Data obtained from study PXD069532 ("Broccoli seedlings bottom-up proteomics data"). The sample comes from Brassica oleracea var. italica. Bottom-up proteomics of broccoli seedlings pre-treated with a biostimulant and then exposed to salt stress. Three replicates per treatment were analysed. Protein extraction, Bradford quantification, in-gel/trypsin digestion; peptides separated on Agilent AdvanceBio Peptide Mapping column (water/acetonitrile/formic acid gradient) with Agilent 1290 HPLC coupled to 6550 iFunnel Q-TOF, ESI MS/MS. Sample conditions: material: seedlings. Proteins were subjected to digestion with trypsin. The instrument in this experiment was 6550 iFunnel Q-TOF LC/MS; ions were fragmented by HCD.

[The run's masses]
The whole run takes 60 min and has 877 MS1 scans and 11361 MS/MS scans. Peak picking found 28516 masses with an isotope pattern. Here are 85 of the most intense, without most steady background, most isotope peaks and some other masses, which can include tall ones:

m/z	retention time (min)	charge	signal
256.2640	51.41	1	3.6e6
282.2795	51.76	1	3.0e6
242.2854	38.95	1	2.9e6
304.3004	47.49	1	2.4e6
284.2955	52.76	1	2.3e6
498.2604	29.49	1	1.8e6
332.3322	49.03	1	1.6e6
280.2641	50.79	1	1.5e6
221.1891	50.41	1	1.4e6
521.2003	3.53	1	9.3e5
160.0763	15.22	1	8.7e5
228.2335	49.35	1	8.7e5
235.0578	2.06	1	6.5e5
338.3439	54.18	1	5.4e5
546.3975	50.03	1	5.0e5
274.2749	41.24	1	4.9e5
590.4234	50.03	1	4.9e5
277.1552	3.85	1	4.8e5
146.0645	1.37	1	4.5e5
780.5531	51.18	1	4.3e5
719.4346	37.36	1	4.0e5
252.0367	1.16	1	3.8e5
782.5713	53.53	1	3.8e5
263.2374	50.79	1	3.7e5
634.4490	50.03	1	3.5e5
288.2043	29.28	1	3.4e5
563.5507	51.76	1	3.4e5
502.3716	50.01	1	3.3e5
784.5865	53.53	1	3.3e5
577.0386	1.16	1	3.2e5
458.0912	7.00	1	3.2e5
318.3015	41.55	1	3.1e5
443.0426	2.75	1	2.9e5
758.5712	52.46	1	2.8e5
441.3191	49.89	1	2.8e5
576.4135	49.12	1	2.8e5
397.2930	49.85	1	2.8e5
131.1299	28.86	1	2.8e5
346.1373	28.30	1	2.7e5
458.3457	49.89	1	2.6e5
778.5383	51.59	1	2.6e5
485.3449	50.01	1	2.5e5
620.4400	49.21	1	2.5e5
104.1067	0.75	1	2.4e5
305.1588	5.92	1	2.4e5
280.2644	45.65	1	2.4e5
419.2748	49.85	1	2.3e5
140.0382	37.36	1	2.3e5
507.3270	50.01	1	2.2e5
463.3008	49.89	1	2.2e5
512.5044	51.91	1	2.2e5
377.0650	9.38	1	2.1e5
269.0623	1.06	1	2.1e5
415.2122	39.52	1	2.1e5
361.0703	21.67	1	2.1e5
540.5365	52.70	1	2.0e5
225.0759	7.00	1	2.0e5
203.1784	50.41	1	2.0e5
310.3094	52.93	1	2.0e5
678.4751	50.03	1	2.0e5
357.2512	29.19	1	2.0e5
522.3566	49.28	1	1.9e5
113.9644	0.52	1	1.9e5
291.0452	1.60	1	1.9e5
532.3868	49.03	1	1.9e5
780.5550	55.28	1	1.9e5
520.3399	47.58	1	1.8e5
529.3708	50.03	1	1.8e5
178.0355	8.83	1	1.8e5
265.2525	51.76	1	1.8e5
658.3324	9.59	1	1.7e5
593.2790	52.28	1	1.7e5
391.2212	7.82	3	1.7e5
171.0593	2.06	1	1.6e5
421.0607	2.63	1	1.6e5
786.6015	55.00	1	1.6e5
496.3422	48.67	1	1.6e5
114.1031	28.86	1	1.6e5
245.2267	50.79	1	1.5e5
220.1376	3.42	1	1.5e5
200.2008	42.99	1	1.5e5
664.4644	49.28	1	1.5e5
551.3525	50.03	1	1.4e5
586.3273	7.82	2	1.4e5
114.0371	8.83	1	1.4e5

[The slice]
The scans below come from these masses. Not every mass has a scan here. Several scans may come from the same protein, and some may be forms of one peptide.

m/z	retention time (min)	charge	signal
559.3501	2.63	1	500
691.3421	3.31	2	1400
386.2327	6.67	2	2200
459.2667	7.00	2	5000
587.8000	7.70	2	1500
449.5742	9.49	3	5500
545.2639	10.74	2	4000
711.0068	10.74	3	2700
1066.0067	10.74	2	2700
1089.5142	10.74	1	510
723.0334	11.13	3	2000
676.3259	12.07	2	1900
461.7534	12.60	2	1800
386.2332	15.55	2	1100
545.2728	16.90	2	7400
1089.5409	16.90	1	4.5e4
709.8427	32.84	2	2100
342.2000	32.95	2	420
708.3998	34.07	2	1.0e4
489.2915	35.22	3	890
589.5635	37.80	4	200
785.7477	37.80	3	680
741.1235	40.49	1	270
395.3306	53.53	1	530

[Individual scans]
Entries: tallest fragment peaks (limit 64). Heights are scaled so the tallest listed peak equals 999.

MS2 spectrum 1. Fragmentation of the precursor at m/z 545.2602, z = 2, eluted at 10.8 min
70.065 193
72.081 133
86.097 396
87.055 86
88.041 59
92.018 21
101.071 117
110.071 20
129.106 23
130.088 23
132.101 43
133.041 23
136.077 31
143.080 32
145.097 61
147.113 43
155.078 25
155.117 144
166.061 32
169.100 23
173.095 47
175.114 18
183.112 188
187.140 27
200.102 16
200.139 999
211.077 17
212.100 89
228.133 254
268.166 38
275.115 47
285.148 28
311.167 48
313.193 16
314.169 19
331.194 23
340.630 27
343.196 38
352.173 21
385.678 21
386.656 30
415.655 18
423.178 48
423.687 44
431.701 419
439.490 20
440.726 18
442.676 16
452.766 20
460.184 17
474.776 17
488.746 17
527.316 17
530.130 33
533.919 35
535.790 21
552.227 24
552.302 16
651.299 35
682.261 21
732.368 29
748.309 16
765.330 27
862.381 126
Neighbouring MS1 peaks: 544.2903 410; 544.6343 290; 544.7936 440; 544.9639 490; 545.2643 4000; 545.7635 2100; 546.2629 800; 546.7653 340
Best hit: NLPNVC[+57.0215]NMK
Assignment confidence: probable
Other candidates: none
Protein: Bifunctional inhibitor/plant lipid transfer protein/seed storage helical domain-containing protein (BOLC7T46014H, A0A3P6EZX4)
Explained peaks:
70.065 → P immonium
72.081 → V immonium
86.097 → L/I immonium
87.055 → a1
130.088 → y1-NH3
147.113 → y1
200.139 → a2
212.100 → internal-PN
228.133 → b2
423.178 → y7-NH3++
431.701 → y7++
552.227 → y4
651.299 → y5
748.309 → y6-NH3
765.330 → y6
862.381 → y7

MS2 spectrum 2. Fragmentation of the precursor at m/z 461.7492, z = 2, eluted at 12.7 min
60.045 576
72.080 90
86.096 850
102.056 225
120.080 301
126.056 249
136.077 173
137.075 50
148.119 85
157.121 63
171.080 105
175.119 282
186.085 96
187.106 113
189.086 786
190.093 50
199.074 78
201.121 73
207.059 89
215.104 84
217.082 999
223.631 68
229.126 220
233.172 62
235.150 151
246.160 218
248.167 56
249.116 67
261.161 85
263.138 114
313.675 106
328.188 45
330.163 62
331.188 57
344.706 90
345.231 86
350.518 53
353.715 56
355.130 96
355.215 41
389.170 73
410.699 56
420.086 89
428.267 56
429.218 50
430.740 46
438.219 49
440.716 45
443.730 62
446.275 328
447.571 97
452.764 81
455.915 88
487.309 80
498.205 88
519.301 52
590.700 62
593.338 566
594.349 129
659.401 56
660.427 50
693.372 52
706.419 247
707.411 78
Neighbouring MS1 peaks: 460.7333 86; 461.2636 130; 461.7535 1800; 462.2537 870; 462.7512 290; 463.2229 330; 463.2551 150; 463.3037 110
Best hit: SELFTVAR
Assignment confidence: secure
Other candidates: none
Protein: MATH domain-containing protein (BOLC3T17397H, A0A3P6AW52)
Explained peaks:
60.045 → a1
72.080 → V immonium
86.096 → L/I immonium
102.056 → E immonium
120.080 → F immonium
175.119 → y1
189.086 → a2
199.074 → b2-H2O
217.082 → b2
229.126 → y2-NH3
246.160 → y2
261.161 → internal-LF
330.163 → b3
344.706 → y6-H2O++
345.231 → y3
353.715 → y6++
428.267 → y4-H2O
446.275 → y4
593.338 → y5
706.419 → y6

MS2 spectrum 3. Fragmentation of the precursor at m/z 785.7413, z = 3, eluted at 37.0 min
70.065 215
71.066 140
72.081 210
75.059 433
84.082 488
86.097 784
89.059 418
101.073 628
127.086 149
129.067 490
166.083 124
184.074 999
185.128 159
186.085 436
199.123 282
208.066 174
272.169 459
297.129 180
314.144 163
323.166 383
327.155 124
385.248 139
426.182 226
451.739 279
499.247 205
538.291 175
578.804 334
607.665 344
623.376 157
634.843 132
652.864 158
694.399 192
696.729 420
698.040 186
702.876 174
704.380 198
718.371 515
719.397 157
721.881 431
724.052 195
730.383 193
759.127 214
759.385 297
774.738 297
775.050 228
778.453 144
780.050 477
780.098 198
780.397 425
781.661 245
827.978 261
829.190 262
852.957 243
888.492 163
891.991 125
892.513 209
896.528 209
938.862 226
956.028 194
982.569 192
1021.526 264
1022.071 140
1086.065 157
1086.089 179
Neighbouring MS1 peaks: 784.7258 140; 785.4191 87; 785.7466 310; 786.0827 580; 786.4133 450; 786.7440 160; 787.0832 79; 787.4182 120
Best hit: GQQMQQVISRIYQTATHLPR
Assignment confidence: secure
Other candidates: none
Protein: Bifunctional inhibitor/plant lipid transfer protein/seed storage helical domain-containing protein (BOLC3T13500H, A0A3P6A066)
Explained peaks:
70.065 → P immonium
72.081 → V immonium
86.097 → L/I immonium
186.085 → b2
272.169 → y2
314.144 → b3
385.248 → y3
578.804 → b10++
694.399 → y6
721.881 → y12++
724.052 → y18+++
778.453 → y13++
827.978 → y14++
891.991 → y15++
956.028 → y16++
1021.526 → y17++

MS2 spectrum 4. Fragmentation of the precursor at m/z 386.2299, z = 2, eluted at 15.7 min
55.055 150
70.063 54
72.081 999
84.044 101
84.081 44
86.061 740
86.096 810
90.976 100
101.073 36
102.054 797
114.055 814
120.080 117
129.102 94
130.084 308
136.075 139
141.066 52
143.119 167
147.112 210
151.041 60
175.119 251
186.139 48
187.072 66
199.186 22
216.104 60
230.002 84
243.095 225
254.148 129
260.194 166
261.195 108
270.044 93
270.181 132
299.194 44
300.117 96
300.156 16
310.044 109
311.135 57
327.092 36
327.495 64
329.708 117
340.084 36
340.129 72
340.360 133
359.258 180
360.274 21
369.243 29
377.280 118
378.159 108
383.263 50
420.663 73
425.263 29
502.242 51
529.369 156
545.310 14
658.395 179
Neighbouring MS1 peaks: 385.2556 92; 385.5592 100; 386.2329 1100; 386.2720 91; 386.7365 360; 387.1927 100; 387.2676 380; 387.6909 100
Best hit: [+42.0106]-AEGIVLK
Assignment confidence: uncertain
Other candidates: [+42.0106]-AEGLVLK (uncertain)
The sequence fits with Ile and with Leu.
Protein: Uncharacterized protein (BOLC6T35460H, A0A3P6FP97)
Explained peaks, taking the likeliest candidate:
72.081 → V immonium
84.044 → E-H2O immonium
84.081 → K-NH3 immonium
86.061 → a1
86.096 → L/I immonium
102.054 → E immonium
114.055 → b1
129.102 → y1-H2O
130.084 → y1-NH3
147.112 → y1
243.095 → b2
260.194 → y2
270.181 → internal-GIV
300.117 → b3
300.156 → internal-EGI
329.708 → y6++
359.258 → y3
383.263 → internal-GIVL
529.369 → y5

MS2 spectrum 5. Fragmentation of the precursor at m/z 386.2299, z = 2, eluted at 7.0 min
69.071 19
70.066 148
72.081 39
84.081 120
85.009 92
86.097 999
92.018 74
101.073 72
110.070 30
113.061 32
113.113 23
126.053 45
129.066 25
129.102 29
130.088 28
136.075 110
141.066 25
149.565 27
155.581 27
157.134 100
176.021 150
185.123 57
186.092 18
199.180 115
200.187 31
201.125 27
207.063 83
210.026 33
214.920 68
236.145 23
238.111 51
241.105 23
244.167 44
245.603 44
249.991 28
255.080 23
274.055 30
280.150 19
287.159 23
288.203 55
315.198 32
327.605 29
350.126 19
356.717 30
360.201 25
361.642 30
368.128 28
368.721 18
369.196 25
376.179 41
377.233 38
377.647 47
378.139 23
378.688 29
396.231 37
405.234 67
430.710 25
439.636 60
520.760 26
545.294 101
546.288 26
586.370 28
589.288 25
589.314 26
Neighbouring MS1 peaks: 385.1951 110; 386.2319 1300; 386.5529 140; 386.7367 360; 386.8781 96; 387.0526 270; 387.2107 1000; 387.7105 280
Best hit: not identified

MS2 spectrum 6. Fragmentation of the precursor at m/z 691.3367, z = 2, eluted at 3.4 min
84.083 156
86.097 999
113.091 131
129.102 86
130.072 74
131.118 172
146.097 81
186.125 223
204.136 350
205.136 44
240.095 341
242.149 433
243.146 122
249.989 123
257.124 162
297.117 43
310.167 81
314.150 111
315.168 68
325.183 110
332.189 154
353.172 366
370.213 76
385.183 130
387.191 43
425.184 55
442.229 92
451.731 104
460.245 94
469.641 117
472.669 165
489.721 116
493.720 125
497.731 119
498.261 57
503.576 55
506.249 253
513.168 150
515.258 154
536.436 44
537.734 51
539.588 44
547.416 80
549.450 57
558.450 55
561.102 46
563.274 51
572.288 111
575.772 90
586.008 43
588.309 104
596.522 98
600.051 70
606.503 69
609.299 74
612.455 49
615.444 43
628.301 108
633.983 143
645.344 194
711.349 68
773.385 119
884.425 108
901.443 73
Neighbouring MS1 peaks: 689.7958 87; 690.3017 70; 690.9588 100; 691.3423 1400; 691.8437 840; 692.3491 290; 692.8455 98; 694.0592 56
Best hit: [-17.0265]-QQIQQQGQQQGK
Assignment confidence: secure
Other candidates: none
Protein: Bifunctional inhibitor/plant lipid transfer protein/seed storage helical domain-containing protein (BOLC1T02563H, A0A3P6FQN1)
Explained peaks:
86.097 → L/I immonium
129.102 → y1-H2O
186.125 → y2-H2O
204.136 → y2
240.095 → b2
315.168 → y3-NH3
325.183 → a3
332.189 → y3
385.183 → internal-QQQ
460.245 → y4
498.261 → internal-QIQQ
515.258 → y9++
588.309 → y5
609.299 → b5
628.301 → y6-NH3
645.344 → y6
773.385 → y7
884.425 → y8-NH3
901.443 → y8

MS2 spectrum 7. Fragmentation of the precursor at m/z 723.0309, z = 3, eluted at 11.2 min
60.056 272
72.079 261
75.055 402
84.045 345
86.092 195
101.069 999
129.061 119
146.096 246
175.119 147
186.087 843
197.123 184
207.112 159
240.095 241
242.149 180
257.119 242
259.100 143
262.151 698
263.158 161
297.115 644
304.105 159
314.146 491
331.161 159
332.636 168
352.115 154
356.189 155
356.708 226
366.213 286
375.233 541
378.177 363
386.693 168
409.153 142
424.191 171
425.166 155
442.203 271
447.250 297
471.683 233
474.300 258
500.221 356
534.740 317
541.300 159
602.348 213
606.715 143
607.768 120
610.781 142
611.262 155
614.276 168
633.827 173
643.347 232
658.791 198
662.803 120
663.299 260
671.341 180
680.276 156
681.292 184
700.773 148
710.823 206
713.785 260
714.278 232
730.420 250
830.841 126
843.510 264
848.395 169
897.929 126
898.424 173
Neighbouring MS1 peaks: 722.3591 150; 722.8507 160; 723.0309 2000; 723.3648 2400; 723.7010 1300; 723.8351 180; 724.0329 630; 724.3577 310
Best hit: QQGQQQGQQGQQLQQVISR
Assignment confidence: favoured
Other candidates: none
Explained peaks:
72.079 → V immonium
84.045 → Q-NH3 immonium
101.069 → a1
175.119 → y1
240.095 → b2-NH3
257.119 → b2
262.151 → y2
297.115 → b3-NH3
314.146 → b3
356.708 → y6-H2O++
375.233 → y3
424.191 → b4-H2O
442.203 → b4
474.300 → y4
541.300 → y9-H2O++
681.292 → b6-NH3
730.420 → y6
843.510 → y7

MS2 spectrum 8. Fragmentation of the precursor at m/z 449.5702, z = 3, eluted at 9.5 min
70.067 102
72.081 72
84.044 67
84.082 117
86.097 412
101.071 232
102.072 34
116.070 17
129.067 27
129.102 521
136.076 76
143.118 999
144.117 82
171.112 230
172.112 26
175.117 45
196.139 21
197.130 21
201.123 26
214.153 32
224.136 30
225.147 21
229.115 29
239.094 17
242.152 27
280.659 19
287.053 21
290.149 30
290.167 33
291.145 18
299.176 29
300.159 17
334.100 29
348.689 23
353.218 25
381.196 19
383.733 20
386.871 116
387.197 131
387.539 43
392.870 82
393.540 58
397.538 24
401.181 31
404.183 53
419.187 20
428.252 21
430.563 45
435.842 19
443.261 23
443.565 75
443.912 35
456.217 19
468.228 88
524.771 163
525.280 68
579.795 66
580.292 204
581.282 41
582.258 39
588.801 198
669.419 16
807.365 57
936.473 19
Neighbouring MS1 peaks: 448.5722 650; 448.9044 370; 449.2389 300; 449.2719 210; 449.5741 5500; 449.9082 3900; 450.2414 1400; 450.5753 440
Best hit: GLQLKPQYEDR
Assignment confidence: secure
Other candidates: none
Protein: Oleosin (BOLC2T11502H, A0A3P6DW75)
Explained peaks:
70.067 → P immonium
84.044 → E-H2O immonium
84.082 → K-NH3 immonium
86.097 → L/I immonium
101.071 → Q immonium
136.076 → Y immonium
143.118 → a2
171.112 → b2
175.117 → y1
290.149 → y2
299.176 → b3
392.870 → y9+++
401.181 → y3-H2O
404.183 → y6++
419.187 → y3
430.563 → y10+++
443.565 → parent-H2O+++
468.228 → y7++
524.771 → y8++
579.795 → y9-H2O++
580.292 → y9-NH3++
582.258 → y4
588.801 → y9++
807.365 → y6

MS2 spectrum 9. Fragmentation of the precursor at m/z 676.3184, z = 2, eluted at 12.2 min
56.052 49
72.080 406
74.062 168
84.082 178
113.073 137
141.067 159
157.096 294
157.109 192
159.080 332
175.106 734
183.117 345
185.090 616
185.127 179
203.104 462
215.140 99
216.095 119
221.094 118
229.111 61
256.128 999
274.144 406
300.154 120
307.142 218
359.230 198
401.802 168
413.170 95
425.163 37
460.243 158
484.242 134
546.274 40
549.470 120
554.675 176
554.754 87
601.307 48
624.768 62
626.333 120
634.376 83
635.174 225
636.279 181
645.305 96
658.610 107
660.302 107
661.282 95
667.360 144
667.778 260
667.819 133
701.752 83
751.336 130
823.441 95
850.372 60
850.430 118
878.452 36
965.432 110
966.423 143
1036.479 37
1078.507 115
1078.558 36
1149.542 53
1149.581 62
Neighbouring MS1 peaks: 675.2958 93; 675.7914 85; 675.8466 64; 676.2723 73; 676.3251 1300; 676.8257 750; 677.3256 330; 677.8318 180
Best hit: TTALDVDESIC[+57.0215]K
Assignment confidence: probable
Other candidates: none
Protein: Small ribosomal subunit protein uS15 N-terminal domain-containing protein (BOLC4T22250H, A0A3P6CAY6)
Explained peaks:
72.080 → V immonium
74.062 → a1
84.082 → K-NH3 immonium
175.106 → a2
185.090 → b2-H2O
203.104 → b2
256.128 → b3-H2O
274.144 → b3
307.142 → y2
484.242 → b5-H2O
667.819 → parent-NH3++
751.336 → y6
965.432 → y8
1078.507 → y9
1149.542 → y10

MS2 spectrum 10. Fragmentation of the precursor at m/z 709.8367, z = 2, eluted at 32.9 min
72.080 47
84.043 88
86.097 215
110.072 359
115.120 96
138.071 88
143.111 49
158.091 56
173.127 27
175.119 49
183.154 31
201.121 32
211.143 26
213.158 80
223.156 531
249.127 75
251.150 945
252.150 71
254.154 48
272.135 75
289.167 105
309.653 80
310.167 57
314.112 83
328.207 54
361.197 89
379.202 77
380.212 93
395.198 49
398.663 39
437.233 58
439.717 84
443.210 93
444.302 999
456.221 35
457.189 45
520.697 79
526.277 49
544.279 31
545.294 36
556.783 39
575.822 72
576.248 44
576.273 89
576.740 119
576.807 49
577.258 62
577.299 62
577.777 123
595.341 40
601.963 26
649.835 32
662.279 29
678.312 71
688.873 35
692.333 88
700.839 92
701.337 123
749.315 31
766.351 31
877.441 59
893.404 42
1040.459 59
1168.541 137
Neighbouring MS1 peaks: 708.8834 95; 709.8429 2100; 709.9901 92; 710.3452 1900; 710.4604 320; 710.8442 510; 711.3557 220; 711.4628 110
Best hit: HLQFQSPYEGGR
Assignment confidence: secure
Other candidates: none
Protein: Oleosin (BOLC4T26321H, A0A3P6C0K5)
Explained peaks:
84.043 → E-H2O immonium
86.097 → L/I immonium
110.072 → H immonium
158.091 → y1-NH3
175.119 → y1
223.156 → a2
251.150 → b2
272.135 → y3-NH3
289.167 → y3
361.197 → b3-H2O
379.202 → b3
526.277 → b4
678.312 → y6
700.839 → parent-H2O++
701.337 → parent-NH3++
893.404 → y8
1040.459 → y9
1168.541 → y10

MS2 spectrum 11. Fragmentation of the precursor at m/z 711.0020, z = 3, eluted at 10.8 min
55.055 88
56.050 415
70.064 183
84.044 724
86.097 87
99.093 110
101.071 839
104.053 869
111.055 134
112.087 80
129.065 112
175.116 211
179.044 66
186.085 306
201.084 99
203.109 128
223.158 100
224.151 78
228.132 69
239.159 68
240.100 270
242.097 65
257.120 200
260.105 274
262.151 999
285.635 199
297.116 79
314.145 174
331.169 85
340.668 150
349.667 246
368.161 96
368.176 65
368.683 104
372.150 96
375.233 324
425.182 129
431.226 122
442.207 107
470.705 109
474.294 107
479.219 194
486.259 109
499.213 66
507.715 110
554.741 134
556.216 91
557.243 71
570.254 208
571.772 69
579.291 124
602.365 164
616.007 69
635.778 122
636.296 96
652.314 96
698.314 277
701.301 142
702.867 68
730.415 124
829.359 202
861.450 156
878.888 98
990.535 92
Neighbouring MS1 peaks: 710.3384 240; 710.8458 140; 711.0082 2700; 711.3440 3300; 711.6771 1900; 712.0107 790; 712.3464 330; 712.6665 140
Best hit: QQQGQQMQGQQMQQVISR
Assignment confidence: secure
Other candidates: none
Protein: Bifunctional inhibitor/plant lipid transfer protein/seed storage helical domain-containing protein (BOLC3T13500H, A0A3P6A066)
Explained peaks:
84.044 → Q-NH3 immonium
86.097 → L/I immonium
101.071 → a1
104.053 → M immonium
112.087 → R-NH3 immonium
175.116 → y1
186.085 → internal-QG
228.132 → internal-QV
240.100 → b2-NH3
257.120 → b2
260.105 → internal-QM
262.151 → y2
314.145 → internal-QQG
368.161 → b3-NH3
375.233 → y3
425.182 → b4-NH3
431.226 → y7++
442.207 → b4
474.294 → y4
486.259 → y8-H2O++
570.254 → b5
579.291 → y10-NH3++
602.365 → y5
698.314 → b6
730.415 → y6
829.359 → b7
861.450 → y7

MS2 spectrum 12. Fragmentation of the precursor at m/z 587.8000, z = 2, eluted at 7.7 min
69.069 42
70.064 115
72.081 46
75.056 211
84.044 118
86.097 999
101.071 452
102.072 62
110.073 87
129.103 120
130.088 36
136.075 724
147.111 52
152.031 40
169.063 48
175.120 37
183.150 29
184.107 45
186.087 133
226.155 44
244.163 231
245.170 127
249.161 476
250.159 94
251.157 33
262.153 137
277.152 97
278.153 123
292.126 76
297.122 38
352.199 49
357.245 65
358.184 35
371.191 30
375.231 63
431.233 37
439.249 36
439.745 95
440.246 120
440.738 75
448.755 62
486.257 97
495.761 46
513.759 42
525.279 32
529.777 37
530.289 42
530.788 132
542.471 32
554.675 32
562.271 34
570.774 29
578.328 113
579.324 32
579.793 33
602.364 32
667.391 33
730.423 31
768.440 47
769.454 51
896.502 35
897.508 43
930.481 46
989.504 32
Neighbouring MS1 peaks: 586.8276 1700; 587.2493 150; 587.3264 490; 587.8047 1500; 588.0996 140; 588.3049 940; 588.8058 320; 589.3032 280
Against scan 11, this peptide measures about 956.40 Da lighter. Recurring here: that scan's y1, y2, y3, y5, y6 and y7++.
Best hit: GQQMQQVISR
Assignment confidence: uncertain
Other candidates: none
Protein: Bifunctional inhibitor/plant lipid transfer protein/seed storage helical domain-containing protein (BOLC3T13500H, A0A3P6A066), if the peptide is right
Explained peaks:
72.081 → V immonium
84.044 → Q-NH3 immonium
86.097 → L/I immonium
101.071 → Q immonium
169.063 → b2-NH3
175.120 → y1
186.087 → b2
262.153 → y2
297.122 → b3-NH3
375.231 → y3
431.233 → y7++
486.257 → y8-H2O++
602.364 → y5
730.423 → y6
989.504 → y8

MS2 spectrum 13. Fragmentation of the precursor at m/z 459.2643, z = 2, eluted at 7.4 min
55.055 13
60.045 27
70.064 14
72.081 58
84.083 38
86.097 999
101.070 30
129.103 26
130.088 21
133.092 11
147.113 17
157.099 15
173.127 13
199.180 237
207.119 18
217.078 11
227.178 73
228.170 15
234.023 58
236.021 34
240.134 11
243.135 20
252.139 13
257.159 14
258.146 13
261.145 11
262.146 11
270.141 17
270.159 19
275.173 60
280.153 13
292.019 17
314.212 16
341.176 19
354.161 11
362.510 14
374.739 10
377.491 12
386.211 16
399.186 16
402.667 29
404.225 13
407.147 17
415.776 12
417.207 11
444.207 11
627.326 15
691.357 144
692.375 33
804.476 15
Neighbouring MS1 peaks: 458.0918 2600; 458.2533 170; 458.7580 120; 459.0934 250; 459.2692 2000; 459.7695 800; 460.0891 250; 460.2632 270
Best hit: IISSIEQK
Assignment confidence: favoured
Other candidates: none
Protein: 14-3-3 domain-containing protein (BOLC4T26094H, A0A3P6C7K4), if the peptide is right
Explained peaks:
60.045 → S immonium
84.083 → K-NH3 immonium
86.097 → L/I immonium
129.103 → y1-H2O
130.088 → y1-NH3
147.113 → y1
199.180 → a2
227.178 → b2
243.135 → internal-IE
258.146 → y2-NH3
275.173 → y2
314.212 → b3
386.211 → y3-H2O
691.357 → y6

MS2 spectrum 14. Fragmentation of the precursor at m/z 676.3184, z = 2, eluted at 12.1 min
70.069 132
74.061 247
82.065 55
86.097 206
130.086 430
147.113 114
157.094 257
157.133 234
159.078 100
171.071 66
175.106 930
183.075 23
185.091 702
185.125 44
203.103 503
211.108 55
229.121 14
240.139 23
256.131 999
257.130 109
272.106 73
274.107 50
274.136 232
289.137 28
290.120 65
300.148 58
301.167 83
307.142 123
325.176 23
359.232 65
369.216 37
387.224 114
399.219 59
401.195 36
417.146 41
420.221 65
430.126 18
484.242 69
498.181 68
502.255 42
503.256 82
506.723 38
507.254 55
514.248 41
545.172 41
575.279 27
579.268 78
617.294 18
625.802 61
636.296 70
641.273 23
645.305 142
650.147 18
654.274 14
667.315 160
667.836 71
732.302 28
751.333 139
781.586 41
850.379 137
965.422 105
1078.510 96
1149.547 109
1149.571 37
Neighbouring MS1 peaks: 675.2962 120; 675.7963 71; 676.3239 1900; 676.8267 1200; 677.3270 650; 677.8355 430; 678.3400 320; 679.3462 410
Same precursor as scan 9 and at about the same time. Shared peaks include that scan's b2, y2, y6, y8, y9 and y10.
Best hit: TTALDVDESIC[+57.0215]K
Assignment confidence: secure
Other candidates: none
Protein: Small ribosomal subunit protein uS15 N-terminal domain-containing protein (BOLC4T22250H, A0A3P6CAY6)
Explained peaks:
74.061 → a1
86.097 → L/I immonium
130.086 → y1-NH3
147.113 → y1
175.106 → a2
185.091 → b2-H2O
203.103 → b2
256.131 → b3-H2O
274.136 → b3
290.120 → y2-NH3
307.142 → y2
359.232 → a4
369.216 → b4-H2O
387.224 → b4
420.221 → y3
484.242 → b5-H2O
502.255 → b5
507.254 → y4
575.279 → y10++
617.294 → y11-NH3++
625.802 → y11++
636.296 → y5
667.315 → parent-H2O++
751.333 → y6
965.422 → y8
1078.510 → y9
1149.547 → y10

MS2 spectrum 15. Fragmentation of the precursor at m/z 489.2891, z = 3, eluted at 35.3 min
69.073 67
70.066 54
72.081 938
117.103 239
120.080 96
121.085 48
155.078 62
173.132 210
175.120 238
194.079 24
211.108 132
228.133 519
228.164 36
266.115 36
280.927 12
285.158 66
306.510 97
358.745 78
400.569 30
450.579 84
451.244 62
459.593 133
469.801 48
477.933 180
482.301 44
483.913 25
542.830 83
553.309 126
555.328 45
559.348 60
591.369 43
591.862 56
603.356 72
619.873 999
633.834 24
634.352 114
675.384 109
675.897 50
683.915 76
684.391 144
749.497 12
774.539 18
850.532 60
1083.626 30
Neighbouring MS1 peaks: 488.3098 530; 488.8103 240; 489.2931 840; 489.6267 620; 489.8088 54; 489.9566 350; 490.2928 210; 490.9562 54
Best hit: VQGPFSVIRPPLR
Assignment confidence: secure
Other candidates: none
Protein: 11S globulin (BOLC7T43205H, A0A3P6EW49)
Explained peaks:
70.066 → P immonium
72.081 → V immonium
120.080 → F immonium
175.120 → y1
211.108 → b2-NH3
228.133 → b2
285.158 → b3
482.301 → y4
542.830 → y9++
591.369 → y10++
619.873 → y11++
675.384 → y12-NH3++
683.915 → y12++

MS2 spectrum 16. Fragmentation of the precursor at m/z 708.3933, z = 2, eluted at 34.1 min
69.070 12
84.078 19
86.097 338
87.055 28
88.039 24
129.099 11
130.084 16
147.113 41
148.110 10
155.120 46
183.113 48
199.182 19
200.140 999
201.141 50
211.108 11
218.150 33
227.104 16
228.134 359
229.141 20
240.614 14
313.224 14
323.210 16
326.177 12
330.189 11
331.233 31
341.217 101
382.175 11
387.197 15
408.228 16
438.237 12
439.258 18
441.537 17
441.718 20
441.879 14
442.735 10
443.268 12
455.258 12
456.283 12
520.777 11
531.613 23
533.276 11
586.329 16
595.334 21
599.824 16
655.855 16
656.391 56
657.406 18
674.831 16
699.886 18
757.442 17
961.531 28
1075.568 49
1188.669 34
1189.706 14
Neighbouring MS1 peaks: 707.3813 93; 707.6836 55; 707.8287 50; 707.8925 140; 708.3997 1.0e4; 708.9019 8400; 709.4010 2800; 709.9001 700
Best hit: NILNGFTPEVLAK
Assignment confidence: secure
Other candidates: none
Protein: 11S globulin (BOLC7T43205H, A0A3P6EW49)
Explained peaks:
86.097 → L/I immonium
87.055 → a1
130.084 → y1-NH3
147.113 → y1
200.140 → a2
201.141 → a2 13C
211.108 → b2-NH3
218.150 → y2
227.104 → internal-PE
228.134 → b2
313.224 → a3
323.210 → b3-H2O
331.233 → y3
341.217 → b3
438.237 → b4-NH3
455.258 → b4
586.329 → y11-NH3++
656.391 → y6
699.886 → parent-NH3++
757.442 → y7
961.531 → y9
1075.568 → y10
1188.669 → y11

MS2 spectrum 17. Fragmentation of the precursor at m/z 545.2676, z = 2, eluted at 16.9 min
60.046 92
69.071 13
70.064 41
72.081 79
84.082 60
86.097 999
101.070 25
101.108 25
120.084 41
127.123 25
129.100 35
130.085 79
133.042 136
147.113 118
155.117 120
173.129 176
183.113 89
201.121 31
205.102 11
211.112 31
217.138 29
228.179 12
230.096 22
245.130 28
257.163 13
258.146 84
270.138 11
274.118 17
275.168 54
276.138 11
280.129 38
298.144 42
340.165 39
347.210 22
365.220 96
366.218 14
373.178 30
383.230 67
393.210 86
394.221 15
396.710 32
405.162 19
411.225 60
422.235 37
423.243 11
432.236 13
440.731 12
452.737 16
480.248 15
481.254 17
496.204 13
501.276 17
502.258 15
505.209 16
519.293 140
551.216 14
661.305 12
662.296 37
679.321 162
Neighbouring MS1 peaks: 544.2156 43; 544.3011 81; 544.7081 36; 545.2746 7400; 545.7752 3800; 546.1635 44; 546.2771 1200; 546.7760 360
Best hit: [-17.0265]-QVSIC[+57.0215]PFQK
Assignment confidence: secure
Other candidates: none
Protein: Bifunctional inhibitor/plant lipid transfer protein/seed storage helical domain-containing protein (BOLC3T13500H, A0A3P6A066)
Explained peaks:
60.046 → S immonium
70.064 → P immonium
72.081 → V immonium
86.097 → L/I immonium
101.070 → Q immonium
101.108 → K immonium
130.085 → y1-NH3
133.042 → C(cam) immonium
147.113 → y1
183.113 → a2
211.112 → b2
245.130 → internal-PF
257.163 → y2-H2O
258.146 → y2-NH3
275.168 → y2
280.129 → b3-H2O
298.144 → b3
340.165 → y5++
383.230 → a4
393.210 → b4-H2O
396.710 → y6++
405.162 → internal-C[+57.0215]PF
411.225 → b4
422.235 → y3
502.258 → y4-NH3
519.293 → y4
662.296 → y5-NH3
679.321 → y5

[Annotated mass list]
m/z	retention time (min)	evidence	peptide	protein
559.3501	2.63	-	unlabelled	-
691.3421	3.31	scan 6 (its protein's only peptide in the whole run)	[-17.0265]-QQIQQQGQQQGK	Bifunctional inhibitor/plant lipid transfer protein/seed storage helical domain-containing protein (A0A3P6FQN1) (rests on one peptide)
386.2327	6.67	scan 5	unlabelled	-
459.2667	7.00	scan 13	IISSIEQK (uncertain)	14-3-3 domain-containing protein (A0A3P6C7K4), if the peptide is right
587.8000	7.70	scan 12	GQQMQQVISR (uncertain)	Bifunctional inhibitor/plant lipid transfer protein/seed storage helical domain-containing protein (A0A3P6A066), if the peptide is right
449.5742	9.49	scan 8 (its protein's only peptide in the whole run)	GLQLKPQYEDR	Oleosin (A0A3P6DW75) (rests on one peptide)
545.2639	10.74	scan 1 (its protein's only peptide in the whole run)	NLPNVC[+57.0215]NMK	Bifunctional inhibitor/plant lipid transfer protein/seed storage helical domain-containing protein (A0A3P6EZX4) (rests on one peptide)
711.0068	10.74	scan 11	QQQGQQMQGQQMQQVISR	Bifunctional inhibitor/plant lipid transfer protein/seed storage helical domain-containing protein (A0A3P6A066)
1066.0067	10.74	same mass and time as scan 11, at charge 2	QQQGQQMQGQQMQQVISR	Bifunctional inhibitor/plant lipid transfer protein/seed storage helical domain-containing protein (A0A3P6A066)
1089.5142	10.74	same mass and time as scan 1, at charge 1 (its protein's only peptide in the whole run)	NLPNVC[+57.0215]NMK	Bifunctional inhibitor/plant lipid transfer protein/seed storage helical domain-containing protein (A0A3P6EZX4) (rests on one peptide)
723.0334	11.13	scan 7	QQGQQQGQQGQQLQQVISR (uncertain)	-
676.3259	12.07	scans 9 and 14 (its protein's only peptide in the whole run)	TTALDVDESIC[+57.0215]K	Small ribosomal subunit protein uS15 N-terminal domain-containing protein (A0A3P6CAY6) (rests on one peptide)
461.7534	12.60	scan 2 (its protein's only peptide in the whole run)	SELFTVAR	MATH domain-containing protein (A0A3P6AW52) (rests on one peptide)
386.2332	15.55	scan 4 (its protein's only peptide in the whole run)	[+42.0106]-AEGIVLK (I or L uncertain)	Uncharacterized protein (A0A3P6FP97) (rests on one peptide)
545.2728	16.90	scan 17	[-17.0265]-QVSIC[+57.0215]PFQK	Bifunctional inhibitor/plant lipid transfer protein/seed storage helical domain-containing protein (A0A3P6A066)
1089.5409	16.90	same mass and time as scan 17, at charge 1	[-17.0265]-QVSIC[+57.0215]PFQK	Bifunctional inhibitor/plant lipid transfer protein/seed storage helical domain-containing protein (A0A3P6A066)
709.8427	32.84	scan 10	HLQFQSPYEGGR	Oleosin (A0A3P6C0K5)
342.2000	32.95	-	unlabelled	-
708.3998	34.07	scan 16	NILNGFTPEVLAK	11S globulin (A0A3P6EW49)
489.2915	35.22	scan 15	VQGPFSVIRPPLR	11S globulin (A0A3P6EW49)
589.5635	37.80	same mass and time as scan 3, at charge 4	GQQMQQVISRIYQTATHLPR	Bifunctional inhibitor/plant lipid transfer protein/seed storage helical domain-containing protein (A0A3P6A066)
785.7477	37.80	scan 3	GQQMQQVISRIYQTATHLPR	Bifunctional inhibitor/plant lipid transfer protein/seed storage helical domain-containing protein (A0A3P6A066)
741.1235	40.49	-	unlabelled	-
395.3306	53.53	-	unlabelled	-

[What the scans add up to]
- Scans 3, 11 and 17: 3 peptides of Bifunctional inhibitor/plant lipid transfer protein/seed storage helical domain-containing protein (BOLC3T13500H, A0A3P6A066). These scans cover residues 137-164 and 170-178 of its 186 residues. Scan 12 may belong here too.
- Scans 15 and 16: 2 peptides of 11S globulin (BOLC7T43205H, A0A3P6EW49). These scans cover residues 241-253 and 278-290 of its 489 residues.